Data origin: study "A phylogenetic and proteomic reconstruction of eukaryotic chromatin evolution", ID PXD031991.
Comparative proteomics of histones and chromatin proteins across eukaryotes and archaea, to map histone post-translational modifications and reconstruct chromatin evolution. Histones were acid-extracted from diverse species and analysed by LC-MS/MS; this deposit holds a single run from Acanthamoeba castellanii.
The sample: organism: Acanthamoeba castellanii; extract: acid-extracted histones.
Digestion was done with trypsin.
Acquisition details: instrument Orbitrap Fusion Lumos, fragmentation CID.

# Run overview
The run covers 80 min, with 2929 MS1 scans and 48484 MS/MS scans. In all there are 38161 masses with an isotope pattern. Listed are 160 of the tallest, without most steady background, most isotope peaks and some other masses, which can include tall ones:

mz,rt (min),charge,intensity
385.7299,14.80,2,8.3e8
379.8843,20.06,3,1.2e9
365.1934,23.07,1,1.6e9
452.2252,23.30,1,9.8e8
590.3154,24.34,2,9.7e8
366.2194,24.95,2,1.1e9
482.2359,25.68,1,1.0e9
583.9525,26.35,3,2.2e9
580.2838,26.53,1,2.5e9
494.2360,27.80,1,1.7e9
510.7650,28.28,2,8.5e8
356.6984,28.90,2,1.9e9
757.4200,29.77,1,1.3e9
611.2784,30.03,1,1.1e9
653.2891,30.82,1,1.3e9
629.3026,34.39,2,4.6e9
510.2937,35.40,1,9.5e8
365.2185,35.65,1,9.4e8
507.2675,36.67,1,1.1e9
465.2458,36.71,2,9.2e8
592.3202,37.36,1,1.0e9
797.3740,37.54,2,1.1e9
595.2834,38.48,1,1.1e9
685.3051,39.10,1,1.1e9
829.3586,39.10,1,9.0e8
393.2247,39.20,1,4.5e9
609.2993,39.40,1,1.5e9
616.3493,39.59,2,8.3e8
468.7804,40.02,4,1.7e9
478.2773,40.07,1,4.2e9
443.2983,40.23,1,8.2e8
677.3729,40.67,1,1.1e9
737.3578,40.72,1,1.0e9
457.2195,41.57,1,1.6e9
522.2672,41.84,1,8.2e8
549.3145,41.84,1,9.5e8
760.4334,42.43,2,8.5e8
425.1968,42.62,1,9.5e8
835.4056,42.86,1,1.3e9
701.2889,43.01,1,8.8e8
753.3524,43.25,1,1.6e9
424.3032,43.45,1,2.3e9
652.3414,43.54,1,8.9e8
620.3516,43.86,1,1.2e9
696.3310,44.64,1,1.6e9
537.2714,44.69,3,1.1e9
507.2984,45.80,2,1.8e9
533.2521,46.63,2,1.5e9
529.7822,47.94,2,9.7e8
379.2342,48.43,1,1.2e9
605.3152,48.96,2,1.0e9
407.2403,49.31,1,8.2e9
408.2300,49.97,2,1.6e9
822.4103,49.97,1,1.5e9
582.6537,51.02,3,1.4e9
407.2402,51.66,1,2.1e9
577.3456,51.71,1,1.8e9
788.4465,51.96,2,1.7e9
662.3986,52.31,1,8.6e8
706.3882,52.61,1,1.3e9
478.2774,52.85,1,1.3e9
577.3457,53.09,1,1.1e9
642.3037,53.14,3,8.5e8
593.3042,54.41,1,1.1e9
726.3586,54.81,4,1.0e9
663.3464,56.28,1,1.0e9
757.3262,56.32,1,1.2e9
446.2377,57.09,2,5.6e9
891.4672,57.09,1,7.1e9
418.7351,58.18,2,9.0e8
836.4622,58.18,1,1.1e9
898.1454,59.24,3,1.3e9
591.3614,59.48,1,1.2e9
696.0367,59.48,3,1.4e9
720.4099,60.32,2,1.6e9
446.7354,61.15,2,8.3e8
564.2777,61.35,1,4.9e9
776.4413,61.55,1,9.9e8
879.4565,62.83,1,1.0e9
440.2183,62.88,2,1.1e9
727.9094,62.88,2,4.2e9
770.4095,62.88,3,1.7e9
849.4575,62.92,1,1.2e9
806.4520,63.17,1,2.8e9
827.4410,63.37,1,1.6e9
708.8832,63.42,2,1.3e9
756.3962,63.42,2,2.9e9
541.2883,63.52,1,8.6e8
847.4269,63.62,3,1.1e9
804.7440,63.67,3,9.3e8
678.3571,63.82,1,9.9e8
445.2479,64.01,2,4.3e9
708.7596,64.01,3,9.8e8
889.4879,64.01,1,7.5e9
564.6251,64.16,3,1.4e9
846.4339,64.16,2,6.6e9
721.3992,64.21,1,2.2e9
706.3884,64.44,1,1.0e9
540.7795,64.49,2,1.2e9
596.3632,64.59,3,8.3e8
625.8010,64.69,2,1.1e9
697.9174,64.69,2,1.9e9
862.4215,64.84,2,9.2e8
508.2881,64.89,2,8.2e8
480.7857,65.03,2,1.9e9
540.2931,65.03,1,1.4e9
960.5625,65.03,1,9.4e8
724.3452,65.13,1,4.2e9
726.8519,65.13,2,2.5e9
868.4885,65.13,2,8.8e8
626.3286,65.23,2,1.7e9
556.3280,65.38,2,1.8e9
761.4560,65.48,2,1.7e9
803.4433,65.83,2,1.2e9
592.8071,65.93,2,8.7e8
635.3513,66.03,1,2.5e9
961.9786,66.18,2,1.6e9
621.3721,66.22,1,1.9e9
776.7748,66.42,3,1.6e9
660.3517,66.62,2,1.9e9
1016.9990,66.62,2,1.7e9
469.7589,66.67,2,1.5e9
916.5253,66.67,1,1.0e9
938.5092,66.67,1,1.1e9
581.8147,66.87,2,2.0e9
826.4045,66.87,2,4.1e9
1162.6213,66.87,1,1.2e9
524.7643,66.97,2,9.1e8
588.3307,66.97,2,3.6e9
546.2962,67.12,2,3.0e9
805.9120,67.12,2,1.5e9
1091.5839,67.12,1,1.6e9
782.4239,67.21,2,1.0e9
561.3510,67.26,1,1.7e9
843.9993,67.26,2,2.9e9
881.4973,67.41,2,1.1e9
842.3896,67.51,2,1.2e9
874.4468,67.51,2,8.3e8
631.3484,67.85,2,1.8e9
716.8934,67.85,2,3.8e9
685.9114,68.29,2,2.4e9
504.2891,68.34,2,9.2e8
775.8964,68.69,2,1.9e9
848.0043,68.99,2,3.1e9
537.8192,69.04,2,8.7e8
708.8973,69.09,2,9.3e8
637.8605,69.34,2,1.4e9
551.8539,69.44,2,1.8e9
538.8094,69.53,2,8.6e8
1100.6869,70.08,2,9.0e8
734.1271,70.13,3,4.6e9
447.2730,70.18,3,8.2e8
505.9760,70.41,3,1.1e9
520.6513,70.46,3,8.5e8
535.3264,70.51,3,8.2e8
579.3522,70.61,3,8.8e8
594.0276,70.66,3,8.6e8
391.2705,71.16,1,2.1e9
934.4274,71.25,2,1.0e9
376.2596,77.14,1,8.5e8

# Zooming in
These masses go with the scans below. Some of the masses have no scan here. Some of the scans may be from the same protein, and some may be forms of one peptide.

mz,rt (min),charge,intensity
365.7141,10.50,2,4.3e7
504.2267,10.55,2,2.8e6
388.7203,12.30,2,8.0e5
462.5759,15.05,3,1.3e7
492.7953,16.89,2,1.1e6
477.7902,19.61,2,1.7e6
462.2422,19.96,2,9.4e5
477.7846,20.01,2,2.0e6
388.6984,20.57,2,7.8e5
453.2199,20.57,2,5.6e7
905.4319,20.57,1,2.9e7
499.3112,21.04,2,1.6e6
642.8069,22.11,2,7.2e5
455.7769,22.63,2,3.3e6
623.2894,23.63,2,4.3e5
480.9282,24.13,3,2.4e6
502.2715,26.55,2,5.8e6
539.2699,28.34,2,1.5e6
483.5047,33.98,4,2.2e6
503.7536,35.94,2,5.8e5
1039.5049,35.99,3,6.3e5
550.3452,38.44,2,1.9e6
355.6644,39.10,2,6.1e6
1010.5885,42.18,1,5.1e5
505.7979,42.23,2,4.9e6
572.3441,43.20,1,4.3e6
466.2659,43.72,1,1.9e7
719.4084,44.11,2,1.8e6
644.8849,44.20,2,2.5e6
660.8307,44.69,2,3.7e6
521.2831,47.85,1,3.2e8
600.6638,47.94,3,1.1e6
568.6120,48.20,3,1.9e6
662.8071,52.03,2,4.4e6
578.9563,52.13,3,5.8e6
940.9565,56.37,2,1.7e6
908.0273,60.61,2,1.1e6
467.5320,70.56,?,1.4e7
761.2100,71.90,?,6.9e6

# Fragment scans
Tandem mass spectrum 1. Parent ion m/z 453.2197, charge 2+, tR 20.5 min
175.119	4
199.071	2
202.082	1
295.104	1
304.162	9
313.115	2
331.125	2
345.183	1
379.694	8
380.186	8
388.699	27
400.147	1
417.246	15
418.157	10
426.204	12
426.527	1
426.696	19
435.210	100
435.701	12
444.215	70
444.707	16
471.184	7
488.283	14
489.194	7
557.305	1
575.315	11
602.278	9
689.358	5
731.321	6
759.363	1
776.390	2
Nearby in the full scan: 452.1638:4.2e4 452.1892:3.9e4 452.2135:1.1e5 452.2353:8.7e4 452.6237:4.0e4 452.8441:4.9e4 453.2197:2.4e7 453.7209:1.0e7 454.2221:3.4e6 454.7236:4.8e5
Top candidate: [+42.0106]-SSNSALER
Estimated probability: 0.99
Runners-up: -
Protein: A-type ATP synthase subunit E (atpE, A0A060HIZ5, Nitrososphaera viennensis)
Peak identities:
y(1): 175.119
b(2)-H2O: 199.071
int. SN: 202.082
y(2): 304.162
b(3)-H2O: 313.115
b(3): 331.125
y(6)++: 345.183
y(7)-H2O++: 379.694
y(7)-NH3++: 380.186
y(7)++: 388.699
b(4)-H2O: 400.147
y(3): 417.246
b(4): 418.157
p-H2O++: 444.215
p-NH3++: 444.707
b(5)-H2O: 471.184
y(4): 488.283
b(5): 489.194
y(5)-H2O: 557.305
y(5): 575.315
b(6): 602.278
y(6): 689.358
b(7): 731.321
y(7)-NH3: 759.363
y(7): 776.390

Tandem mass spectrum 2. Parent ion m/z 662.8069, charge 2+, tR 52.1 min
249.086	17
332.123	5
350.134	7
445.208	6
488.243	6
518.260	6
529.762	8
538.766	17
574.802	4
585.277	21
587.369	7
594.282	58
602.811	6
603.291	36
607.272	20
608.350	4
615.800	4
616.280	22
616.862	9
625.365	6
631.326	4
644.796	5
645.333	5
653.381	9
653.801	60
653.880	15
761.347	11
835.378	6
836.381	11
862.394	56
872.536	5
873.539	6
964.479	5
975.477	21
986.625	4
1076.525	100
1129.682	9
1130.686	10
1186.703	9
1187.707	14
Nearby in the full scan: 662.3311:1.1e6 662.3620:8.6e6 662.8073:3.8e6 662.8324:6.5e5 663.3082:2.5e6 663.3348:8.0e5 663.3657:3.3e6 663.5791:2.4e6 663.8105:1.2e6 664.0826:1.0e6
Top candidate: RDSEQFAEADR picked at isotope +1
Estimated probability: 0.30
Runners-up: -
Protein: Chaperone protein DnaK (dnaK, A0A060HMF2, Nitrososphaera viennensis), if the peptide is right
Peak identities:
b(5): 616.280
y(7): 836.381

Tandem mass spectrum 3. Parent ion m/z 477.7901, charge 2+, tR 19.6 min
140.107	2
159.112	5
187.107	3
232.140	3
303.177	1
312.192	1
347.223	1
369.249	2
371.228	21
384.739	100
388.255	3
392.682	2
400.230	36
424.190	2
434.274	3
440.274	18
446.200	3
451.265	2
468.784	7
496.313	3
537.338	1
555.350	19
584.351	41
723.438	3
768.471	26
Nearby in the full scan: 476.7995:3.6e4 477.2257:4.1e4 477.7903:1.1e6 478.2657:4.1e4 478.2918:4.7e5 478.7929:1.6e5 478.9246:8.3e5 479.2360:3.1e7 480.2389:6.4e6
Top candidate: SVK[+56.0262]K[+56.0262]PARG
Estimated probability: 0.90
Runners-up: -
Protein: Uncharacterized protein (NVIE_021810, A0A060HSL5, Nitrososphaera viennensis)
Peak identities:
a(2): 159.112
b(2): 187.107
y(2): 232.140
y(3): 303.177
int. K[+56.0262]K[+56.0262]: 369.249
b(3): 371.228
y(6)++: 384.739
y(4): 400.230
y(7)++: 434.274
b(7)++: 440.274
p-H2O++: 468.784
b(4)-H2O: 537.338
b(4): 555.350
y(5): 584.351
b(6): 723.438
y(6): 768.471

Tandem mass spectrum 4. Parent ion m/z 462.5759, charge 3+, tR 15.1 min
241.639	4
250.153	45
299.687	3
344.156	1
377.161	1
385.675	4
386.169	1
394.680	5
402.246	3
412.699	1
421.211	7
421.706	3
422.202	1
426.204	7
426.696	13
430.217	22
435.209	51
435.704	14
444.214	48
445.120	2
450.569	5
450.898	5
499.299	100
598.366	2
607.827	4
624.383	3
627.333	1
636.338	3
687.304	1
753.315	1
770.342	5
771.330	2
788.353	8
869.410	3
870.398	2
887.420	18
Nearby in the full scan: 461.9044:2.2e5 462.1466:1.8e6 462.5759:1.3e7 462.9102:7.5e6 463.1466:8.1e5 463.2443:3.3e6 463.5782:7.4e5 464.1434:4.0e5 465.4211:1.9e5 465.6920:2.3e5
Top candidate: NGTREETVPIRN
Estimated probability: 0.99
Runners-up: -
Protein: Proteasome subunit beta (psmB1, A0A060HGL0, Nitrososphaera viennensis)
Peak identities:
y(4)-NH3++: 241.639
y(4)++: 250.153
y(5)++: 299.687
b(6)++: 344.156
b(7)-H2O++: 385.675
b(7)-NH3++: 386.169
b(7)++: 394.680
y(3): 402.246
b(8)-H2O++: 435.209
b(8)-NH3++: 435.704
b(8)++: 444.214
y(4): 499.299
y(5): 598.366
y(10)++: 607.827
b(11)++: 627.333
y(11)++: 636.338
b(6): 687.304
b(7)-H2O: 770.342
b(7)-NH3: 771.330
b(7): 788.353
b(8)-H2O: 869.410
b(8)-NH3: 870.398
b(8): 887.420

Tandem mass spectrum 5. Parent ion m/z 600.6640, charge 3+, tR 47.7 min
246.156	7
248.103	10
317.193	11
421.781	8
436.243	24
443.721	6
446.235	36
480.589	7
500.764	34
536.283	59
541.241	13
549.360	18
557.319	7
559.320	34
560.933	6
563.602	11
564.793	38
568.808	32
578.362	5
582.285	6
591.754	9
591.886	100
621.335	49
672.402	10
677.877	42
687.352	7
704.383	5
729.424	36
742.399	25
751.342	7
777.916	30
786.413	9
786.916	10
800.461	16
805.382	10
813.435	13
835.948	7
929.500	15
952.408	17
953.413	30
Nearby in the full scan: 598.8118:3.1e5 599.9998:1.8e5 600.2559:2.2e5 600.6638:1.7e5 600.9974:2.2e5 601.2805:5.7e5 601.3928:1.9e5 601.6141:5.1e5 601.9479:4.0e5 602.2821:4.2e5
Top candidate: HHLDALK[+56.0262]EAGLIEAAR
Estimated probability: 0.90
Runners-up: -
Protein: Putative transcriptional regulator, ArsR family (NVIE_005180, A0A060HDA8, Nitrososphaera viennensis)
Peak identities:
y(2): 246.156
y(3): 317.193
b(7)++: 436.243
y(4): 446.235
b(8)++: 500.764
b(9)++: 536.283
y(10)++: 557.319
y(5): 559.320
b(10)++: 564.793
b(11)++: 621.335
y(6): 672.402
b(12)++: 677.877
b(6): 687.352
y(7): 729.424
b(13)++: 742.399
b(14)++: 777.916
y(8): 800.461
b(15)++: 813.435
y(9): 929.500

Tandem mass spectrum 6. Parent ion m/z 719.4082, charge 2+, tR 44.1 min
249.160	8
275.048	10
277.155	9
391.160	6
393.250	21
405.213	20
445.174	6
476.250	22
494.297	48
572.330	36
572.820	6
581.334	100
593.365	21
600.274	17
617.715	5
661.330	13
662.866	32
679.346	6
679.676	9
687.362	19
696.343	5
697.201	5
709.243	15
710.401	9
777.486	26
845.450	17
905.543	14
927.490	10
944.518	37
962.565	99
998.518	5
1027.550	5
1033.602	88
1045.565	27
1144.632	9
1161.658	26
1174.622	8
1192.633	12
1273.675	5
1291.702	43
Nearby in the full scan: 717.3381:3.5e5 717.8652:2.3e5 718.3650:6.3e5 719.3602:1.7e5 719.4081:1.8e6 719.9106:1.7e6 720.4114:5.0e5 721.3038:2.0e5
Top candidate: IYQAGQK[+56.0262]VTFVK
Estimated probability: 0.55
Runners-up: -
Protein: Uncharacterized protein (NVIE_021810, A0A060HSL5, Nitrososphaera viennensis), if the peptide is right
Peak identities:
a(2): 249.160
b(2): 277.155
y(3): 393.250
b(3): 405.213
b(4): 476.250
y(4): 494.297
y(10)-H2O++: 572.330
y(10)-NH3++: 572.820
y(10)++: 581.334
y(5): 593.365
b(6): 661.330
y(11)++: 662.866
p-H2O++: 710.401
y(6): 777.486
b(7): 845.450
y(7): 905.543
b(8)-NH3: 927.490
b(8): 944.518
y(8): 962.565
b(9)-H2O: 1027.550
y(9): 1033.602
b(9): 1045.565
y(10)-NH3: 1144.632
y(10): 1161.658
b(10)-H2O: 1174.622
b(10): 1192.633
b(11): 1291.702

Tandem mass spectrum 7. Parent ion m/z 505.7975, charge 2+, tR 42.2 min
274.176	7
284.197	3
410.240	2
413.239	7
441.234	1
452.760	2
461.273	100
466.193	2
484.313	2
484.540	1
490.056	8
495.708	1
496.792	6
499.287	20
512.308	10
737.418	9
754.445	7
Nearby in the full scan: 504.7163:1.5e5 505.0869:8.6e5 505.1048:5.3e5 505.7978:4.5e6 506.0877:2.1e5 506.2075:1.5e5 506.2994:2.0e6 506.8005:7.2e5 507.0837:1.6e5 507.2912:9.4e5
Top candidate: VK[+56.0262]EVPQK[+56.0262]A
Estimated probability: 0.85
Runners-up: -
Protein: Large ribosomal subunit protein uL2 (rpl2p, A0A060HNR3, Nitrososphaera viennensis)
Peak identities:
y(2): 274.176
b(2): 284.197
int. PQK[+56.0262]: 410.240
b(3): 413.239
b(7)-NH3++: 452.760
b(7)++: 461.273
a(4): 484.313
p-H2O++: 496.792
y(4): 499.287
b(4): 512.308
b(6): 737.418

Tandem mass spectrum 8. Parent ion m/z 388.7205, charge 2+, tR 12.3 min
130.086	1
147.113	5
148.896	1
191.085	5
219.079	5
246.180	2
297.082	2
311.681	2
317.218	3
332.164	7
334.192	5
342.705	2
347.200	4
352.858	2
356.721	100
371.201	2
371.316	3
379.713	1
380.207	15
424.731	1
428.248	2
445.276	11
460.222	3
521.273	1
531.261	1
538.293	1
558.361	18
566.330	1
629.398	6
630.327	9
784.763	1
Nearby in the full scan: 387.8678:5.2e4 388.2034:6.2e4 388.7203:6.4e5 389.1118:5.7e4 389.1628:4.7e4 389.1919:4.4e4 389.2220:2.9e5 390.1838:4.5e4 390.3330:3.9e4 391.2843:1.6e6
Top candidate: M[+15.9949]AIQAVK
Estimated probability: 0.90
Runners-up: M[+15.9949]ALQGLK, probability 0.10
The fragments do not clearly separate these candidates.
Protein: TATA-box-binding protein (tbp, A0A060HKL2, Nitrososphaera viennensis)
Peak identities for the leading candidate:
y(1)-NH3: 130.086
y(1): 147.113
a(2): 191.085
b(2): 219.079
y(2): 246.180
y(3): 317.218
b(3): 332.164
p-CH4SO++: 356.721
p-H2O++: 379.713
p-NH3++: 380.207
y(4)-NH3: 428.248
y(4): 445.276
b(4): 460.222
b(5): 531.261
y(5): 558.361
b(6)-CH4SO: 566.330
y(6): 629.398
b(6): 630.327

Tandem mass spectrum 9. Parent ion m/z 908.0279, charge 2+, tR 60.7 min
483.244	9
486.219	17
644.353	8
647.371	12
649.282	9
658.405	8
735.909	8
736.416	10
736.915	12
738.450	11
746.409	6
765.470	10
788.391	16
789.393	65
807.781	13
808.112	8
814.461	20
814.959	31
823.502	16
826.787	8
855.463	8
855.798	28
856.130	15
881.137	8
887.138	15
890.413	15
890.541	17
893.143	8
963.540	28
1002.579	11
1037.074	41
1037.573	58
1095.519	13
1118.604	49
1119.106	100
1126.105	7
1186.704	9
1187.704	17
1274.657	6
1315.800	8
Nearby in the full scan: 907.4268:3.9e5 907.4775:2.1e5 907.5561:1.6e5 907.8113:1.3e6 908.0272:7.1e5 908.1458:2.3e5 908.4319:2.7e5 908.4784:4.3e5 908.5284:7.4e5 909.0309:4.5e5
Top candidate: TETLK[+56.0262]KEIITTAQVK[+56.0262]
Estimated probability: 0.25
Runners-up: TETLK[+56.0262]K[+56.0262]EIITTAQVK, probability 0.10
Too few site-determining ions to place the modification firmly.
Protein: DNA-directed RNA polymerase subunit Rpo4 (rpoF, A0A060HPQ3, Nitrososphaera viennensis), if the peptide is right
Peak identities for the leading candidate:
y(10): 1186.704

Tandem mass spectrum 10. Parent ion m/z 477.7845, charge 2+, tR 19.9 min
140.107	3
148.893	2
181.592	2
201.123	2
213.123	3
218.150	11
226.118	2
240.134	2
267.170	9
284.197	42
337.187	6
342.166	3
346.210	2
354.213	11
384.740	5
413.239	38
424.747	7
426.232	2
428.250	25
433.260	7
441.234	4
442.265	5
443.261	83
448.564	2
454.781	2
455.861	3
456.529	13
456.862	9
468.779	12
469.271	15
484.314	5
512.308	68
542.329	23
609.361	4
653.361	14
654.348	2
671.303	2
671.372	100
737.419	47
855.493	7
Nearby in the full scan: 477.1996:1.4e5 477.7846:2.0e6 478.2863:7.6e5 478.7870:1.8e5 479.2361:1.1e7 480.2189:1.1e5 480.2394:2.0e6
Relative to scan 7, the neutral mass is about 56.03 Da lighter. Shared peaks include scan 7's b(2), b(3), b(4) and b(6). Moved by the same mass, divided by the ion's charge: that scan's b(7)++ to 433.260, y(2) to 218.150, y(4) to 443.261.
Top candidate: VK[+56.0262]EVPQKA
Estimated probability: 0.90
Runners-up: -
Protein: Large ribosomal subunit protein uL2 (rpl2p, A0A060HNR3, Nitrososphaera viennensis)
Peak identities:
y(2)-NH3: 201.123
y(2): 218.150
int. PQ: 226.118
b(2)-NH3: 267.170
b(2): 284.197
y(3): 346.210
int. PQK: 354.213
b(3): 413.239
b(7)-NH3++: 424.747
y(4)-NH3: 426.232
y(7)++: 428.250
b(7)++: 433.260
y(4): 443.261
p-H2O++: 468.779
p-NH3++: 469.271
a(4): 484.314
b(4): 512.308
y(5): 542.329
b(5): 609.361
y(6)-H2O: 653.361
y(6)-NH3: 654.348
y(6): 671.372
b(6): 737.419
y(7): 855.493

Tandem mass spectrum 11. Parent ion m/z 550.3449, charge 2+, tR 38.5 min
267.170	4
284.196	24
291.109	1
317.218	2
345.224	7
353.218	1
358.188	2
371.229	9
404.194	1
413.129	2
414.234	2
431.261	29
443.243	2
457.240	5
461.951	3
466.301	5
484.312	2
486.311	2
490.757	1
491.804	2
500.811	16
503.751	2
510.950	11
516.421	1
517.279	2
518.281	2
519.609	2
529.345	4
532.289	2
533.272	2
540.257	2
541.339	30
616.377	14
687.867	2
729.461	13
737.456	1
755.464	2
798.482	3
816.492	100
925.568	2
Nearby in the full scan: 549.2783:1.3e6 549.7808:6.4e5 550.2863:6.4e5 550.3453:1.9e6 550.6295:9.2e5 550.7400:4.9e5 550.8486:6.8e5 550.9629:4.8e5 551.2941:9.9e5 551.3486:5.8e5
Top candidate: VK[+56.0262]SLKIAER
Estimated probability: 0.70
Runners-up: VK[+56.0262]LSKIAER, probability 0.05
These differ by one swap of neighbours.
Peak identities for the leading candidate:
b(2)-NH3: 267.170
b(2): 284.196
b(3)-H2O: 353.218
b(3): 371.229
b(4)-H2O: 466.301
b(4): 484.312
y(8)-H2O++: 491.804
y(8)++: 500.811
p-H2O++: 541.339
y(5): 616.377
y(6): 729.461
y(7)-H2O: 798.482
y(7): 816.492
b(8): 925.568

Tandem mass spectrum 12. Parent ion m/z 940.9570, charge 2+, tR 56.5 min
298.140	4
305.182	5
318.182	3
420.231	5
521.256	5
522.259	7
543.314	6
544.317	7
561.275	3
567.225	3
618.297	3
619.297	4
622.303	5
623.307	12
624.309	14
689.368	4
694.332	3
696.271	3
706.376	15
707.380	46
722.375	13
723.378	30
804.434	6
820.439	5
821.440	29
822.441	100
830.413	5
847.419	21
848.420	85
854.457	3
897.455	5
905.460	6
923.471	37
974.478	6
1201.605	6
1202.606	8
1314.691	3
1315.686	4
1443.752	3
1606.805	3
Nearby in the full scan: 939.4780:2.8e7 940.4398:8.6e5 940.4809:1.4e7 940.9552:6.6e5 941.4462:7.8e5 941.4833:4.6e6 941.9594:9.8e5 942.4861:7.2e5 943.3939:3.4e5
Top candidate: M[+15.9949]QYQINIDIDDAGLQK
Estimated probability: 0.60
Runners-up: -
Protein: Uncharacterized protein (NVIE_021810, A0A060HSL5, Nitrososphaera viennensis), if the peptide is right
Peak identities:
b(4): 567.225
y(9): 974.478
y(11): 1201.605
y(11) iso1: 1202.606
y(12): 1314.691
y(12) iso1: 1315.686

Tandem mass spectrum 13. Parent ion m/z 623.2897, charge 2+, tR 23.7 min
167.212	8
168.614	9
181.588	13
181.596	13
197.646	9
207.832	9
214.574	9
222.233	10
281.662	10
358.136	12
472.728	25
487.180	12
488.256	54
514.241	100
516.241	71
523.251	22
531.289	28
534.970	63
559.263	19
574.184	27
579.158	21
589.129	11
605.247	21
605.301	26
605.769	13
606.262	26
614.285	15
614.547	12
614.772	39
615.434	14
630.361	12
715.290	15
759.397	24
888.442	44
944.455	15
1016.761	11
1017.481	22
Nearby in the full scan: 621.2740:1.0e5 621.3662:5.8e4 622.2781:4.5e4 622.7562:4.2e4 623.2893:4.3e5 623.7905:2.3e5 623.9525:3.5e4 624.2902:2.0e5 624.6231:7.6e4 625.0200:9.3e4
Top candidate: NNEEEVENLR
Estimated probability: 0.99
Runners-up: -
Protein: Putative phosphate transport regulator (NVIE_0472, A0A060HGD1, Nitrososphaera viennensis)
Peak identities:
b(3): 358.136
b(4): 487.180
y(4): 531.289
p-H2O++: 614.285
p-NH3++: 614.772
y(5): 630.361
b(6): 715.290
y(6): 759.397
y(7): 888.442
y(8): 1017.481

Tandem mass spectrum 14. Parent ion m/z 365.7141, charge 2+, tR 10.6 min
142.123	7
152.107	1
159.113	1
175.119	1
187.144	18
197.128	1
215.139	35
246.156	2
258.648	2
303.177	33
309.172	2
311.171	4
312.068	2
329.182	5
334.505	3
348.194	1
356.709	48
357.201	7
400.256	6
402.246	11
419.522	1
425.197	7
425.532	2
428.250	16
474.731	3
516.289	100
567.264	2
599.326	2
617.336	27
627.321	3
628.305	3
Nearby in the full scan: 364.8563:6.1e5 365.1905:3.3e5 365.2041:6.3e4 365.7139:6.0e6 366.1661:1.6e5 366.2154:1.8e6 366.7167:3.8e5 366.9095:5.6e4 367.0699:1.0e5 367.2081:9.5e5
Top candidate: ITNVGAR
Estimated probability: 0.99
Runners-up: -
Protein: Deoxyribonuclease/rho motif-related TRAM domain containing protein (NVIE_003620, A0A060HCU3, Nitrososphaera viennensis)
Peak identities:
y(1): 175.119
a(2): 187.144
b(2)-H2O: 197.128
b(2): 215.139
y(2): 246.156
y(5)++: 258.648
y(3): 303.177
y(6)++: 309.172
b(3)-H2O: 311.171
b(3): 329.182
p-H2O++: 356.709
p-NH3++: 357.201
a(4): 400.256
y(4): 402.246
b(4): 428.250
y(5): 516.289
y(6)-H2O: 599.326
y(6): 617.336

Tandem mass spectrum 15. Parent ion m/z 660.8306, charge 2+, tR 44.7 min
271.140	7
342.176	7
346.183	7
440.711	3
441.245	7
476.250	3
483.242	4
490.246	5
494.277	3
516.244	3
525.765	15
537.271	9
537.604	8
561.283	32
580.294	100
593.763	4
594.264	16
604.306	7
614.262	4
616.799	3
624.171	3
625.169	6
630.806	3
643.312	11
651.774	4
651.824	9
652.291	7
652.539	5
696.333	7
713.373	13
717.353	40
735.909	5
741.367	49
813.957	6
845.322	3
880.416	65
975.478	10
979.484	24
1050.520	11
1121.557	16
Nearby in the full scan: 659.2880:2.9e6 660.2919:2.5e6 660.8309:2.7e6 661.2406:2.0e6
Top candidate: AQAAVYHPHGGGR
Estimated probability: 0.99
Runners-up: -
Protein: Large ribosomal subunit protein uL2 (rpl2p, A0A060HNR3, Nitrososphaera viennensis)
Peak identities:
b(3): 271.140
b(4): 342.176
y(4): 346.183
y(8)++: 440.711
b(5): 441.245
y(5): 483.242
y(9)++: 490.246
y(10)++: 525.765
y(11)++: 561.283
y(6): 580.294
b(6): 604.306
y(12)-NH3++: 616.799
p-H2O++: 651.824
a(7): 713.373
y(7): 717.353
b(7): 741.367
y(8): 880.416
b(9): 975.478
y(9): 979.484
y(10): 1050.520
y(11): 1121.557

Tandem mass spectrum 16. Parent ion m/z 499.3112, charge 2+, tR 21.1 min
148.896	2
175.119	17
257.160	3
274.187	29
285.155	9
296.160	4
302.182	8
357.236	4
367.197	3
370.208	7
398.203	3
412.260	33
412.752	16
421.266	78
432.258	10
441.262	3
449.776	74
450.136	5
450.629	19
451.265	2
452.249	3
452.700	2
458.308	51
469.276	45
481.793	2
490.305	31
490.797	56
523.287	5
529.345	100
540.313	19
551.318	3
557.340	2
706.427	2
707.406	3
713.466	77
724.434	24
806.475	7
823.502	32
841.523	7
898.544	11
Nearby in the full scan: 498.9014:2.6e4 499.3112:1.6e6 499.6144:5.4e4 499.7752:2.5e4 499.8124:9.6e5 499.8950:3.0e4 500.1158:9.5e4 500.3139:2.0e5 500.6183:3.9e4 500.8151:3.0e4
Top candidate: VGQK[+56.0262]AK[+56.0262]VR
Estimated probability: 0.90
Runners-up: -
Protein: Deoxyribonuclease/rho motif-related TRAM domain containing protein (NVIE_003620, A0A060HCU3, Nitrososphaera viennensis)
Peak identities:
y(1): 175.119
a(3): 257.160
y(2): 274.187
b(3): 285.155
y(5)++: 357.236
int. GQK[+56.0262]: 370.208
y(6)-NH3++: 412.752
y(6)++: 421.266
y(7)-NH3++: 441.262
y(7)++: 449.776
b(4)-H2O: 451.265
b(4)-NH3: 452.249
y(3): 458.308
b(4): 469.276
p-H2O++: 490.305
p-NH3++: 490.797
b(5)-NH3: 523.287
y(4): 529.345
b(5): 540.313
b(6)-H2O: 706.427
b(6)-NH3: 707.406
y(5): 713.466
b(6): 724.434
b(7)-NH3: 806.475
b(7): 823.502
y(6): 841.523
y(7): 898.544

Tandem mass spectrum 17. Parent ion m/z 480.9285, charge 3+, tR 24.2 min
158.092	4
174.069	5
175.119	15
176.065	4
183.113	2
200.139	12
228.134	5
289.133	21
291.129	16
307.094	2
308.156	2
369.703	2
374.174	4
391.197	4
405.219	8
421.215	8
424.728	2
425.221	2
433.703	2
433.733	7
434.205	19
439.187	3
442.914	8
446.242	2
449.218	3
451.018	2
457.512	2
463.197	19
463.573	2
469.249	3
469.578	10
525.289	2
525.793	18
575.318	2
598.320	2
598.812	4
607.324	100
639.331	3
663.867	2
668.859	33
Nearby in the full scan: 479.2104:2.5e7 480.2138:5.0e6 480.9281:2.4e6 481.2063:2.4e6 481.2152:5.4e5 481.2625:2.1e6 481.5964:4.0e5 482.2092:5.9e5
Top candidate: NLYK[+56.0262]QVNGGHVR
Estimated probability: 0.90
Runners-up: -
Protein: Large ribosomal subunit protein eL19 (rpl19e, A0A060HKY7, Nitrososphaera viennensis)
Peak identities:
y(1)-NH3: 158.092
y(1): 175.119
a(2): 200.139
b(2): 228.134
y(7)++: 369.703
b(3)-NH3: 374.174
b(3): 391.197
y(10)+++: 405.219
y(8)-NH3++: 425.221
y(8)++: 433.733
y(11)+++: 442.914
y(5): 525.289
y(9)++: 525.793
b(4): 575.318
y(10)-NH3++: 598.812
y(10)++: 607.324
y(6): 639.331
y(11)++: 663.867

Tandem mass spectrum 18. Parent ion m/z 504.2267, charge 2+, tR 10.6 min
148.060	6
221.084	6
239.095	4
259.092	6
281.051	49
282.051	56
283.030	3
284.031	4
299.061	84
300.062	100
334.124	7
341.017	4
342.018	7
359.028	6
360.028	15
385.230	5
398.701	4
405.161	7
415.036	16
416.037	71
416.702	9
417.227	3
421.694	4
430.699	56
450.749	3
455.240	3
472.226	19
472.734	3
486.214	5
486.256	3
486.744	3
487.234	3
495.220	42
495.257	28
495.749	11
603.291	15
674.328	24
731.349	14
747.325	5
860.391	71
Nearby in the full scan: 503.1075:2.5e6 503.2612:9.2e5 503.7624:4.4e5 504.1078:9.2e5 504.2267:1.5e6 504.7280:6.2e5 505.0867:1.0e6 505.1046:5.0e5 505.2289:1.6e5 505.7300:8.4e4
Top candidate: M[+15.9949]LRGEAGEE
Estimated probability: 0.99
Runners-up: -
Protein: A-type ATP synthase subunit E (atpE, A0A060HIZ5, Nitrososphaera viennensis)
Peak identities:
y(1): 148.060
y(2)-H2O: 259.092
y(3): 334.124
y(4): 405.161
b(3): 417.227
b(8)-H2O++: 421.694
b(8)++: 430.699
p-CH4SO++: 472.226
p-H2O++: 495.220
b(5): 603.291
b(6): 674.328
b(7): 731.349
y(7): 747.325
b(8): 860.391

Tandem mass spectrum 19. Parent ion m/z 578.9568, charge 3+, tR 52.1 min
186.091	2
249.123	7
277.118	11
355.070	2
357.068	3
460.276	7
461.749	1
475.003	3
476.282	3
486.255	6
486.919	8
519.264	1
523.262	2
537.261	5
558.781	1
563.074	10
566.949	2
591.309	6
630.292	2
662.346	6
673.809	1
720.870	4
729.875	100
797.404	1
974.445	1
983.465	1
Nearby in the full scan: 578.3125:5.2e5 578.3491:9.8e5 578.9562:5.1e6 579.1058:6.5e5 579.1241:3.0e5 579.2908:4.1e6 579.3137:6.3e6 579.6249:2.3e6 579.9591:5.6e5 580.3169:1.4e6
Top candidate: FEPDKLEDVADSITR
Estimated probability: 0.90
Runners-up: -
Protein: Large ribosomal subunit protein eL19 (rpl19e, A0A060HKY7, Nitrososphaera viennensis)
Peak identities:
a(2): 249.123
b(2): 277.118
y(4): 476.282
int. DKLE: 486.255
y(13)+++: 486.919
b(9)++: 537.261
y(5): 591.309
b(11)++: 630.292
y(6): 662.346
b(12)++: 673.809
y(13)-H2O++: 720.870
y(13)++: 729.875
b(8): 974.445

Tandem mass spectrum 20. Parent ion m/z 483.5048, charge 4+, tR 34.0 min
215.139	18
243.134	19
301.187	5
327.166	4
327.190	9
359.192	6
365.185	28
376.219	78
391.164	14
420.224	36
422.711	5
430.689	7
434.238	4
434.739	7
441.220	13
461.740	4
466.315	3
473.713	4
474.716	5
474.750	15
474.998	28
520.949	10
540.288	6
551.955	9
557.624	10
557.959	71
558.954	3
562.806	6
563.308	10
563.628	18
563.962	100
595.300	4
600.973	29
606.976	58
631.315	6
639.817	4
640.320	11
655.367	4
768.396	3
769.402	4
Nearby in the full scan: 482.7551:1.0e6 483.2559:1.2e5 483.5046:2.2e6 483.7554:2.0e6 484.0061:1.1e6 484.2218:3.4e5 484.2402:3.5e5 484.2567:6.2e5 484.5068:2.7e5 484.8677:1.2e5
Top candidate: LEENHK[+56.0262]GTVVDIVHER
Estimated probability: 0.35
Runners-up: -
Protein: Large ribosomal subunit protein uL2 (rpl2p, A0A060HNR3, Nitrososphaera viennensis), if the peptide is right
Peak identities:
a(2): 215.139
b(2): 243.134
y(5)++: 327.190
y(7)++: 434.238
y(3): 441.220
y(4): 540.288
y(10)++: 562.806
y(14)+++: 563.628
b(11)++: 639.817
y(6): 768.396

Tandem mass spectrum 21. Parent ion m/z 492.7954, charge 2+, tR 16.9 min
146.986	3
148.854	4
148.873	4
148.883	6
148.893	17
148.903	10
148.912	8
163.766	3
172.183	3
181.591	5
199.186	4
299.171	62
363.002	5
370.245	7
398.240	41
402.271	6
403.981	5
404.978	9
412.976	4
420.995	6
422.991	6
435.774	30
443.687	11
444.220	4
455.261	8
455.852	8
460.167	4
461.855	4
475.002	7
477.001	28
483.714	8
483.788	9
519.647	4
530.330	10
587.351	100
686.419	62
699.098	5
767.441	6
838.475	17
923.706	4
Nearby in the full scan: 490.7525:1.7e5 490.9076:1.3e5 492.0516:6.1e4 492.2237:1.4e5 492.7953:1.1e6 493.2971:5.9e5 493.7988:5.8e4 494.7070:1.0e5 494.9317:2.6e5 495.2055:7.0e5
Top candidate: GGK[+56.0262]VGQK[+56.0262]AK
Estimated probability: 0.80
Runners-up: GGK[+56.0262]VGQKAK[+56.0262], probability 0.05
Too few site-determining ions to place the modification firmly.
Protein: Deoxyribonuclease/rho motif-related TRAM domain containing protein (NVIE_003620, A0A060HCU3, Nitrososphaera viennensis)
Peak identities for the leading candidate:
b(3): 299.171
a(4): 370.245
b(4): 398.240
y(3): 402.271
y(7)++: 435.774
b(5): 455.261
p-H2O++: 483.788
y(4): 530.330
y(5): 587.351
y(6): 686.419
b(7): 767.441
b(8): 838.475

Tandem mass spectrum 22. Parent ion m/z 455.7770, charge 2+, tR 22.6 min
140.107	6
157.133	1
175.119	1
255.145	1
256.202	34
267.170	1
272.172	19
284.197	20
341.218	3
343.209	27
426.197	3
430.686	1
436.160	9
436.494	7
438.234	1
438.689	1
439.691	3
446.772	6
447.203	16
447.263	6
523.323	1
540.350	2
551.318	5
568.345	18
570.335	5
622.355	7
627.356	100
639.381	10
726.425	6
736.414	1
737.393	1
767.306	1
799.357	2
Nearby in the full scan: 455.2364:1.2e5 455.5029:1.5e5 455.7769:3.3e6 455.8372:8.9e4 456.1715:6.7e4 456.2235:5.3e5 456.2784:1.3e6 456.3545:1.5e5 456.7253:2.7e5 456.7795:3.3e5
Top candidate: K[+56.0262]VGNIAPR
Estimated probability: 0.75
Runners-up: [+56.0262]-KVGNIAPR, probability 0.10
Too few site-determining ions to place the modification firmly.
Protein: Large ribosomal subunit protein uL2 (rpl2p, A0A060HNR3, Nitrososphaera viennensis)
Peak identities for the leading candidate:
a(1): 157.133
y(1): 175.119
y(2)-NH3: 255.145
a(2): 256.202
b(2)-NH3: 267.170
y(2): 272.172
b(2): 284.197
b(3): 341.218
y(3): 343.209
b(4)-NH3: 438.234
p-H2O++: 446.772
p-NH3++: 447.263
a(5): 540.350
b(5)-NH3: 551.318
b(5): 568.345
y(5): 570.335
b(6)-NH3: 622.355
y(6): 627.356
b(6): 639.381
y(7): 726.425

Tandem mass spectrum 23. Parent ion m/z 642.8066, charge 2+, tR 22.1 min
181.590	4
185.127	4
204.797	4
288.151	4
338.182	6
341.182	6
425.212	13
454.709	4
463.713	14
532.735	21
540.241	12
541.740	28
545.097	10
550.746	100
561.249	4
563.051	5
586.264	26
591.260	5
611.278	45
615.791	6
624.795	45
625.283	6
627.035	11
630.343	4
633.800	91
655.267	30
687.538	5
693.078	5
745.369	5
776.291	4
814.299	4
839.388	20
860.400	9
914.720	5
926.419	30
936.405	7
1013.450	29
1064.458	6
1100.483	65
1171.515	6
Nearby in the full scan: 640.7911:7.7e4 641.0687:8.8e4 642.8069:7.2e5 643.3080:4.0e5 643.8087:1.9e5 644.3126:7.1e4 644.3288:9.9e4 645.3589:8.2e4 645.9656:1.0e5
Top candidate: LASSSK[+56.0262]DDSYR
Estimated probability: 0.90
Runners-up: -
Protein: A-type ATP synthase subunit E (atpE, A0A060HIZ5, Nitrososphaera viennensis)
Peak identities:
b(2): 185.127
y(2): 338.182
b(4)-H2O: 341.182
y(3): 425.212
y(7)-H2O++: 454.709
y(7)++: 463.713
y(4): 540.241
y(9)-H2O++: 541.740
y(9)++: 550.746
y(10)++: 586.264
b(6): 630.343
p-H2O++: 633.800
y(5): 655.267
b(7): 745.369
y(6): 839.388
b(8): 860.400
y(7): 926.419
y(8): 1013.450
y(9): 1100.483
y(10): 1171.515

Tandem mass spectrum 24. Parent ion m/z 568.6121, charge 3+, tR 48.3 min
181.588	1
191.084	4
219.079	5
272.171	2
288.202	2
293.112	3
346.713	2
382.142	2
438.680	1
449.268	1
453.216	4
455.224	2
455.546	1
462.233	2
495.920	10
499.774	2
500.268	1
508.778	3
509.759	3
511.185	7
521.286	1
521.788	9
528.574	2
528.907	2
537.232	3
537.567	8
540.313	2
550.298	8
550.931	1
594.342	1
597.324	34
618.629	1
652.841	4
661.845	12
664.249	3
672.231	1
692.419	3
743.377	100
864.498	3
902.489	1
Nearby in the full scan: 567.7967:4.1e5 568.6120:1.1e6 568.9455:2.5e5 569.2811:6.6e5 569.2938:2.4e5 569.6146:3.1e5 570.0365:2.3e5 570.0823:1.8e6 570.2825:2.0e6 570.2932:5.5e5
Top candidate: SMYEPEQFPGLIHR
Estimated probability: 0.90
Runners-up: -
Protein: TATA-box-binding protein (tbp, A0A060HKL2, Nitrososphaera viennensis)
Peak identities:
a(2): 191.084
b(2): 219.079
int. YE: 293.112
y(6)++: 346.713
b(3): 382.142
y(12)+++: 495.920
b(4): 511.185
y(10)++: 597.324
y(11)-H2O++: 652.841
y(11)++: 661.845
y(6): 692.419
y(12)++: 743.377

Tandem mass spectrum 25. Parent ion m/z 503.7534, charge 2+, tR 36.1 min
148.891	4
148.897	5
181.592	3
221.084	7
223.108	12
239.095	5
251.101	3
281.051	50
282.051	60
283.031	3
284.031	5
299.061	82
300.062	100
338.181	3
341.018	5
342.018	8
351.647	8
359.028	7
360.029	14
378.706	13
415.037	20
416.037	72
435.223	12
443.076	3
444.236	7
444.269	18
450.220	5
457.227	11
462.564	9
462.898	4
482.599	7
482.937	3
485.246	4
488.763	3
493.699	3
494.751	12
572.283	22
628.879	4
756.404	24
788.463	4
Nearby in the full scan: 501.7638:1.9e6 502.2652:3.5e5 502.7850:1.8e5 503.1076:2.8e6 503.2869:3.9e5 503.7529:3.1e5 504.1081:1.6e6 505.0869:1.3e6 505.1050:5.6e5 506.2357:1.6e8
Top candidate: SYK[+56.0262]SFYR
Estimated probability: 0.90
Runners-up: -
Protein: Heat-shock protein Hsp20 (hsp20-2, A0A060HG53, Nitrososphaera viennensis)
Peak identities:
a(2): 223.108
b(2): 251.101
y(2): 338.181
y(5)++: 378.706
b(3): 435.223
y(3): 485.246
p-H2O++: 494.751
y(4): 572.283
y(5): 756.404

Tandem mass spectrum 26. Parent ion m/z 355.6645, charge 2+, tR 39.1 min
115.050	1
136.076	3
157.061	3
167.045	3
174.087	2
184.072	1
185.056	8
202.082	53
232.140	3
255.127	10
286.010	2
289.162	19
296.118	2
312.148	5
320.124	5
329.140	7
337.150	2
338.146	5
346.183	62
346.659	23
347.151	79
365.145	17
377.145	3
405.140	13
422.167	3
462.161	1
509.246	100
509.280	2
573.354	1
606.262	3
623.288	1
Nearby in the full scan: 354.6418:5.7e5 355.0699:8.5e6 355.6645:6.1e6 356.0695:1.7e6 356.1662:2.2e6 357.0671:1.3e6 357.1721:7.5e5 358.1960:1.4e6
Top candidate: SNYGGGR
Estimated probability: 0.98
Runners-up: -
Protein: Deoxyribonuclease/rho motif-related TRAM domain containing protein (NVIE_003620, A0A060HCU3, Nitrososphaera viennensis)
Peak identities:
int. GG: 115.050
immonium Y: 136.076
a(2): 174.087
b(2)-H2O: 184.072
b(2)-NH3: 185.056
b(2): 202.082
y(2): 232.140
y(5)++: 255.127
y(3): 289.162
y(6)++: 312.148
a(3): 337.150
y(4): 346.183
p-H2O++: 346.659
p-NH3++: 347.151
b(3): 365.145
b(4)-NH3: 405.140
b(4): 422.167
b(5)-NH3: 462.161
y(5): 509.246
y(6)-NH3: 606.262
y(6): 623.288

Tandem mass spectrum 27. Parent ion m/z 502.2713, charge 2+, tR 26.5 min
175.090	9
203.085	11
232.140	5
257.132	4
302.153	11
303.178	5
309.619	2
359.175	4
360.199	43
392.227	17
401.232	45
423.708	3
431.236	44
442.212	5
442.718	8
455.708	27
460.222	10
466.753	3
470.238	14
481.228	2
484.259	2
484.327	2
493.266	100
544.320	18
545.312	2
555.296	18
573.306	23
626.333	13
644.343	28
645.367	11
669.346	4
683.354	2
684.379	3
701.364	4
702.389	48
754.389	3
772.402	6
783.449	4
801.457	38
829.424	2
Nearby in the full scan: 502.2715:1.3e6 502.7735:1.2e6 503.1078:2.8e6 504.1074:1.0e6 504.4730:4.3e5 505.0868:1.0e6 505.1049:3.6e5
Top candidate: AMVGTIAGAGR
Estimated probability: 0.99
Runners-up: -
Protein: Large ribosomal subunit protein uL2 (rpl2p, A0A060HNR3, Nitrososphaera viennensis)
Peak identities:
a(2): 175.090
b(2): 203.085
y(2): 232.140
b(3): 302.153
y(3): 303.178
b(4): 359.175
y(4): 360.199
y(9)-H2O++: 392.227
y(9)++: 401.232
y(5): 431.236
b(5)-H2O: 442.212
b(5): 460.222
y(10)++: 466.753
p-H2O++: 493.266
y(6): 544.320
a(6): 545.312
b(6)-H2O: 555.296
b(6): 573.306
b(7)-H2O: 626.333
b(7): 644.343
y(7): 645.367
b(8)-H2O: 683.354
y(8)-H2O: 684.379
b(8): 701.364
y(8): 702.389
b(9)-H2O: 754.389
b(9): 772.402
y(9)-H2O: 783.449
y(9): 801.457
b(10): 829.424

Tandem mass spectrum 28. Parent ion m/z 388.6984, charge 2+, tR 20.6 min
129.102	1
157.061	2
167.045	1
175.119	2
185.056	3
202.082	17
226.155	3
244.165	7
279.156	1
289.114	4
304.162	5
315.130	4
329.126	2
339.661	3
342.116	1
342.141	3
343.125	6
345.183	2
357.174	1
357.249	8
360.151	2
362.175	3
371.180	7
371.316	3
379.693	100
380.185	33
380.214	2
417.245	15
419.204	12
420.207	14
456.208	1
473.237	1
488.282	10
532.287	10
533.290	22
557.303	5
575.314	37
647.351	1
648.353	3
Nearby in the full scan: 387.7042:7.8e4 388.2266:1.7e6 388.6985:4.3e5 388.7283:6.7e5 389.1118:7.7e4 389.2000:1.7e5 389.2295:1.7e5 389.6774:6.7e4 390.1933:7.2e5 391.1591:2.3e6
Relative to scan 1, this peptide measures about 129.04 Da lighter. The two peak together, so the shorter may have broken off the longer in the ion source. Shared peaks include scan 1's y(1), y(2), y(3), y(4), y(5) and y(6)++. Moved by the same mass: that scan's b(3) to 202.082 (b(2) here), b(4) to 289.114 (b(3) here), b(5) to 360.151 (b(4) here), b(6) to 473.237 (b(5) here).
Top candidate: SNSALER
Estimated probability: 0.99
Runners-up: -
Protein: A-type ATP synthase subunit E (atpE, A0A060HIZ5, Nitrososphaera viennensis)
Peak identities:
y(1): 175.119
b(2)-NH3: 185.056
b(2): 202.082
y(5)-H2O++: 279.156
b(3): 289.114
y(2): 304.162
b(4)-H2O: 342.141
b(4)-NH3: 343.125
y(6)++: 345.183
b(4): 360.151
p-H2O++: 379.693
p-NH3++: 380.185
y(3): 417.245
b(5)-NH3: 456.208
b(5): 473.237
y(4): 488.282
y(5)-H2O: 557.303
y(5): 575.314

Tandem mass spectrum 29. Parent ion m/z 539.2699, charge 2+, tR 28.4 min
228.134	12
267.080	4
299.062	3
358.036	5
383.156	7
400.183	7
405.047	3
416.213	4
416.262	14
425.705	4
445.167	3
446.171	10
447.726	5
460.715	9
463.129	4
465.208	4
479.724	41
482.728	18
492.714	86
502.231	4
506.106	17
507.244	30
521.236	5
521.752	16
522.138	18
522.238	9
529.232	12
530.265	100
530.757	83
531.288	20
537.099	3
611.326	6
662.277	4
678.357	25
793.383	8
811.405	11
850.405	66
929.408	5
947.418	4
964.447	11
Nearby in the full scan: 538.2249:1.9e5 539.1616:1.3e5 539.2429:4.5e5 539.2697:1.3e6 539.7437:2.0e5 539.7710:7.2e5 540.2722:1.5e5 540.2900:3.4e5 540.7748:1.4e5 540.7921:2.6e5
Top candidate: INGDFDGK[+56.0262]R
Estimated probability: 0.80
Runners-up: -
Protein: Putative polyketide cyclase/dehydrase (NVIE_027600, A0A060HUD3, Nitrososphaera viennensis), if the peptide is right
Peak identities:
b(2): 228.134
b(4)-NH3: 383.156
b(4): 400.183
y(3): 416.262
y(7)++: 425.705
y(8)++: 482.728
p-H2O++: 530.265
p-NH3++: 530.757
y(4): 531.288
b(6): 662.277
y(5): 678.357
y(6): 793.383
y(7): 850.405
y(8)-NH3: 947.418
y(8): 964.447

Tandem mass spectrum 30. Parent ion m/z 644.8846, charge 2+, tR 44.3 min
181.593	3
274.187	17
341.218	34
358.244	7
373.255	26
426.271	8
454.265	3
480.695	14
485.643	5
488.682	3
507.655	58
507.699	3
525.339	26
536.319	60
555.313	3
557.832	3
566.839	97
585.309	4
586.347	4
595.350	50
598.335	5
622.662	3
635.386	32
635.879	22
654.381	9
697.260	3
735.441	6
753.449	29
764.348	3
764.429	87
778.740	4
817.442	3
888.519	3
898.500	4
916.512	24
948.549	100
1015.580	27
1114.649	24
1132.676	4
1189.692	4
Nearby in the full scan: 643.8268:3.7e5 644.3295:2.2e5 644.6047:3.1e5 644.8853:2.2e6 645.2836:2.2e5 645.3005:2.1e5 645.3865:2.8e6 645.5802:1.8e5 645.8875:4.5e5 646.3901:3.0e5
Top candidate: VGK[+56.0262]K[+56.0262]EVYVVR
Estimated probability: 0.90
Runners-up: -
Protein: Large ribosomal subunit protein eL19 (rpl19e, A0A060HKY7, Nitrososphaera viennensis)
Peak identities:
y(2): 274.187
b(3): 341.218
y(3): 373.255
int. GK[+56.0262]K[+56.0262]: 426.271
b(4): 525.339
y(4): 536.319
int. GK[+56.0262]K[+56.0262]E: 555.313
b(9)++: 557.832
y(8)++: 566.839
y(9)-H2O++: 586.347
y(9)++: 595.350
y(5): 635.386
p-H2O++: 635.879
b(5): 654.381
b(6)-H2O: 735.441
b(6): 753.449
y(6): 764.429
a(7): 888.519
b(7)-H2O: 898.500
b(7): 916.512
y(7): 948.549
b(8): 1015.580
b(9): 1114.649
y(8): 1132.676
y(9): 1189.692

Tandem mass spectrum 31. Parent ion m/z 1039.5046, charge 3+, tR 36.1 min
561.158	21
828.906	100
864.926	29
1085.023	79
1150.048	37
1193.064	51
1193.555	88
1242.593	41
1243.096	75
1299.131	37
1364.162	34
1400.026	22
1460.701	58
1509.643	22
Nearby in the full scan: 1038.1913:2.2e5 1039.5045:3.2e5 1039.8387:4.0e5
Top candidate: FATAEIVSEGQQQAPSQSSSPSPATEEKPK
Estimated probability: 0.60
Runners-up: -
Protein: Deoxyribonuclease/rho motif-related TRAM domain containing protein (NVIE_003620, A0A060HCU3, Nitrososphaera viennensis), if the peptide is right
Peak identities:
y(16)++: 828.906
y(21)++: 1085.023
y(23)++: 1193.064
y(24)++: 1242.593
y(24)++ iso1: 1243.096
y(25)++: 1299.131
b(14): 1460.701

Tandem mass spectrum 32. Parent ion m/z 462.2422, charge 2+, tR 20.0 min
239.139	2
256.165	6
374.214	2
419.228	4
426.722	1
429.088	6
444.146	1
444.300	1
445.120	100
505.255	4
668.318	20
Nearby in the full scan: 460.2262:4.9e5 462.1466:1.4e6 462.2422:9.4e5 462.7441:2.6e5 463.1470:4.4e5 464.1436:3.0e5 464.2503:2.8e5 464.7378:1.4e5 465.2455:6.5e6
Top candidate: AK[+56.0262]YMQAR
Estimated probability: 0.90
Runners-up: -
Protein: Large ribosomal subunit protein uL2 (rpl2p, A0A060HNR3, Nitrososphaera viennensis)
Peak identities:
b(2)-NH3: 239.139
b(2): 256.165
y(3): 374.214
b(3): 419.228
y(6)++: 426.722
y(4): 505.255
y(5): 668.318

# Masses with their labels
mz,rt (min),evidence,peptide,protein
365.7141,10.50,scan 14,ITNVGAR,Deoxyribonuclease/rho motif-related TRAM domain containing protein (A0A060HCU3)
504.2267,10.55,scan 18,M[+15.9949]LRGEAGEE,atpE
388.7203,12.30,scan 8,M[+15.9949]AIQAVK,tbp
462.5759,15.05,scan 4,NGTREETVPIRN,psmB1
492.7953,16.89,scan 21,GGK[+56.0262]VGQK[+56.0262]AK (site uncertain),Deoxyribonuclease/rho motif-related TRAM domain containing protein (A0A060HCU3)
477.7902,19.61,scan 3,SVK[+56.0262]K[+56.0262]PARG,Uncharacterized protein (A0A060HSL5)
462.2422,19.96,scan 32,AK[+56.0262]YMQAR,rpl2p
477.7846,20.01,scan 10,VK[+56.0262]EVPQKA,rpl2p
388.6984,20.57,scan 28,SNSALER,atpE
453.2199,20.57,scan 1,[+42.0106]-SSNSALER,atpE
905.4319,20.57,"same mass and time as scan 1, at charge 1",[+42.0106]-SSNSALER,atpE
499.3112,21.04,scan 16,VGQK[+56.0262]AK[+56.0262]VR,Deoxyribonuclease/rho motif-related TRAM domain containing protein (A0A060HCU3)
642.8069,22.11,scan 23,LASSSK[+56.0262]DDSYR,atpE
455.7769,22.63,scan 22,K[+56.0262]VGNIAPR (site uncertain),rpl2p
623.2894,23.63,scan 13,NNEEEVENLR,Putative phosphate transport regulator (A0A060HGD1)
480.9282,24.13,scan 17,NLYK[+56.0262]QVNGGHVR,rpl19e
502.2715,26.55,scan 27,AMVGTIAGAGR,rpl2p
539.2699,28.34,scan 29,INGDFDGK[+56.0262]R (uncertain),"Putative polyketide cyclase/dehydrase (A0A060HUD3), if the peptide is right"
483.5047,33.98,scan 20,LEENHK[+56.0262]GTVVDIVHER (only a guess),"rpl2p, if the peptide is right"
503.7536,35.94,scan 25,SYK[+56.0262]SFYR,hsp20-2
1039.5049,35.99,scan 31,FATAEIVSEGQQQAPSQSSSPSPATEEKPK (uncertain),"Deoxyribonuclease/rho motif-related TRAM domain containing protein (A0A060HCU3), if the peptide is right"
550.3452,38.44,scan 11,VK[+56.0262]SLKIAER (uncertain),-
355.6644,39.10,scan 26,SNYGGGR,Deoxyribonuclease/rho motif-related TRAM domain containing protein (A0A060HCU3)
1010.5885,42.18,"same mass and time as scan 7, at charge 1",VK[+56.0262]EVPQK[+56.0262]A,rpl2p
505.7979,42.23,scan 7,VK[+56.0262]EVPQK[+56.0262]A,rpl2p
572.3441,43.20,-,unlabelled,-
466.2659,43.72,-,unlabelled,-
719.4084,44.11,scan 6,IYQAGQK[+56.0262]VTFVK (uncertain),"Uncharacterized protein (A0A060HSL5), if the peptide is right"
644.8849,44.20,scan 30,VGK[+56.0262]K[+56.0262]EVYVVR,rpl19e
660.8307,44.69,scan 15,AQAAVYHPHGGGR,rpl2p
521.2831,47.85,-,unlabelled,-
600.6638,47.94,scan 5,HHLDALK[+56.0262]EAGLIEAAR,"Putative transcriptional regulator, ArsR family (A0A060HDA8)"
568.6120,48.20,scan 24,SMYEPEQFPGLIHR,tbp
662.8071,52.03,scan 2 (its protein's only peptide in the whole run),RDSEQFAEADR picked at isotope +1 (only a guess),"dnaK, if the peptide is right (rests on one peptide)"
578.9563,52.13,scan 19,FEPDKLEDVADSITR,rpl19e
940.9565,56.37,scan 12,M[+15.9949]QYQINIDIDDAGLQK (uncertain),"Uncharacterized protein (A0A060HSL5), if the peptide is right"
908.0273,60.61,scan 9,TETLK[+56.0262]KEIITTAQVK[+56.0262] (only a guess),"rpoF, if the peptide is right"
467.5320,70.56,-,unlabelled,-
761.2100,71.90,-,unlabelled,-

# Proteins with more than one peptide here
- Scans 1, 18, 23 and 28: 4 peptides of A-type ATP synthase subunit E (atpE, A0A060HIZ5, Nitrososphaera viennensis). These scans cover residues 2-9, 97-107 and 200-208 of its 208 residues.
- Scans 7, 10, 15, 22, 27 and 32: 5 peptides of Large ribosomal subunit protein uL2 (rpl2p, A0A060HNR3, Nitrososphaera viennensis). These scans cover residues 155-165, 177-183, 194-206, 225-232 and 239-246 of its 246 residues. Scan 20 may belong here too.
- Scans 8 and 24: 2 peptides of TATA-box-binding protein (tbp, A0A060HKL2, Nitrososphaera viennensis). These scans cover residues 88-94 and 140-153 of its 201 residues.
- Scans 14, 16, 21 and 26: 4 peptides of Deoxyribonuclease/rho motif-related TRAM domain containing protein (NVIE_003620, A0A060HCU3, Nitrososphaera viennensis). These scans cover residues 7-13 and 65-82 of its 137 residues. Scan 31 may belong here too.
- Scans 17, 19 and 30: 3 peptides of Large ribosomal subunit protein eL19 (rpl19e, A0A060HKY7, Nitrososphaera viennensis). These scans cover residues 25-39, 90-99 and 123-134 of its 149 residues.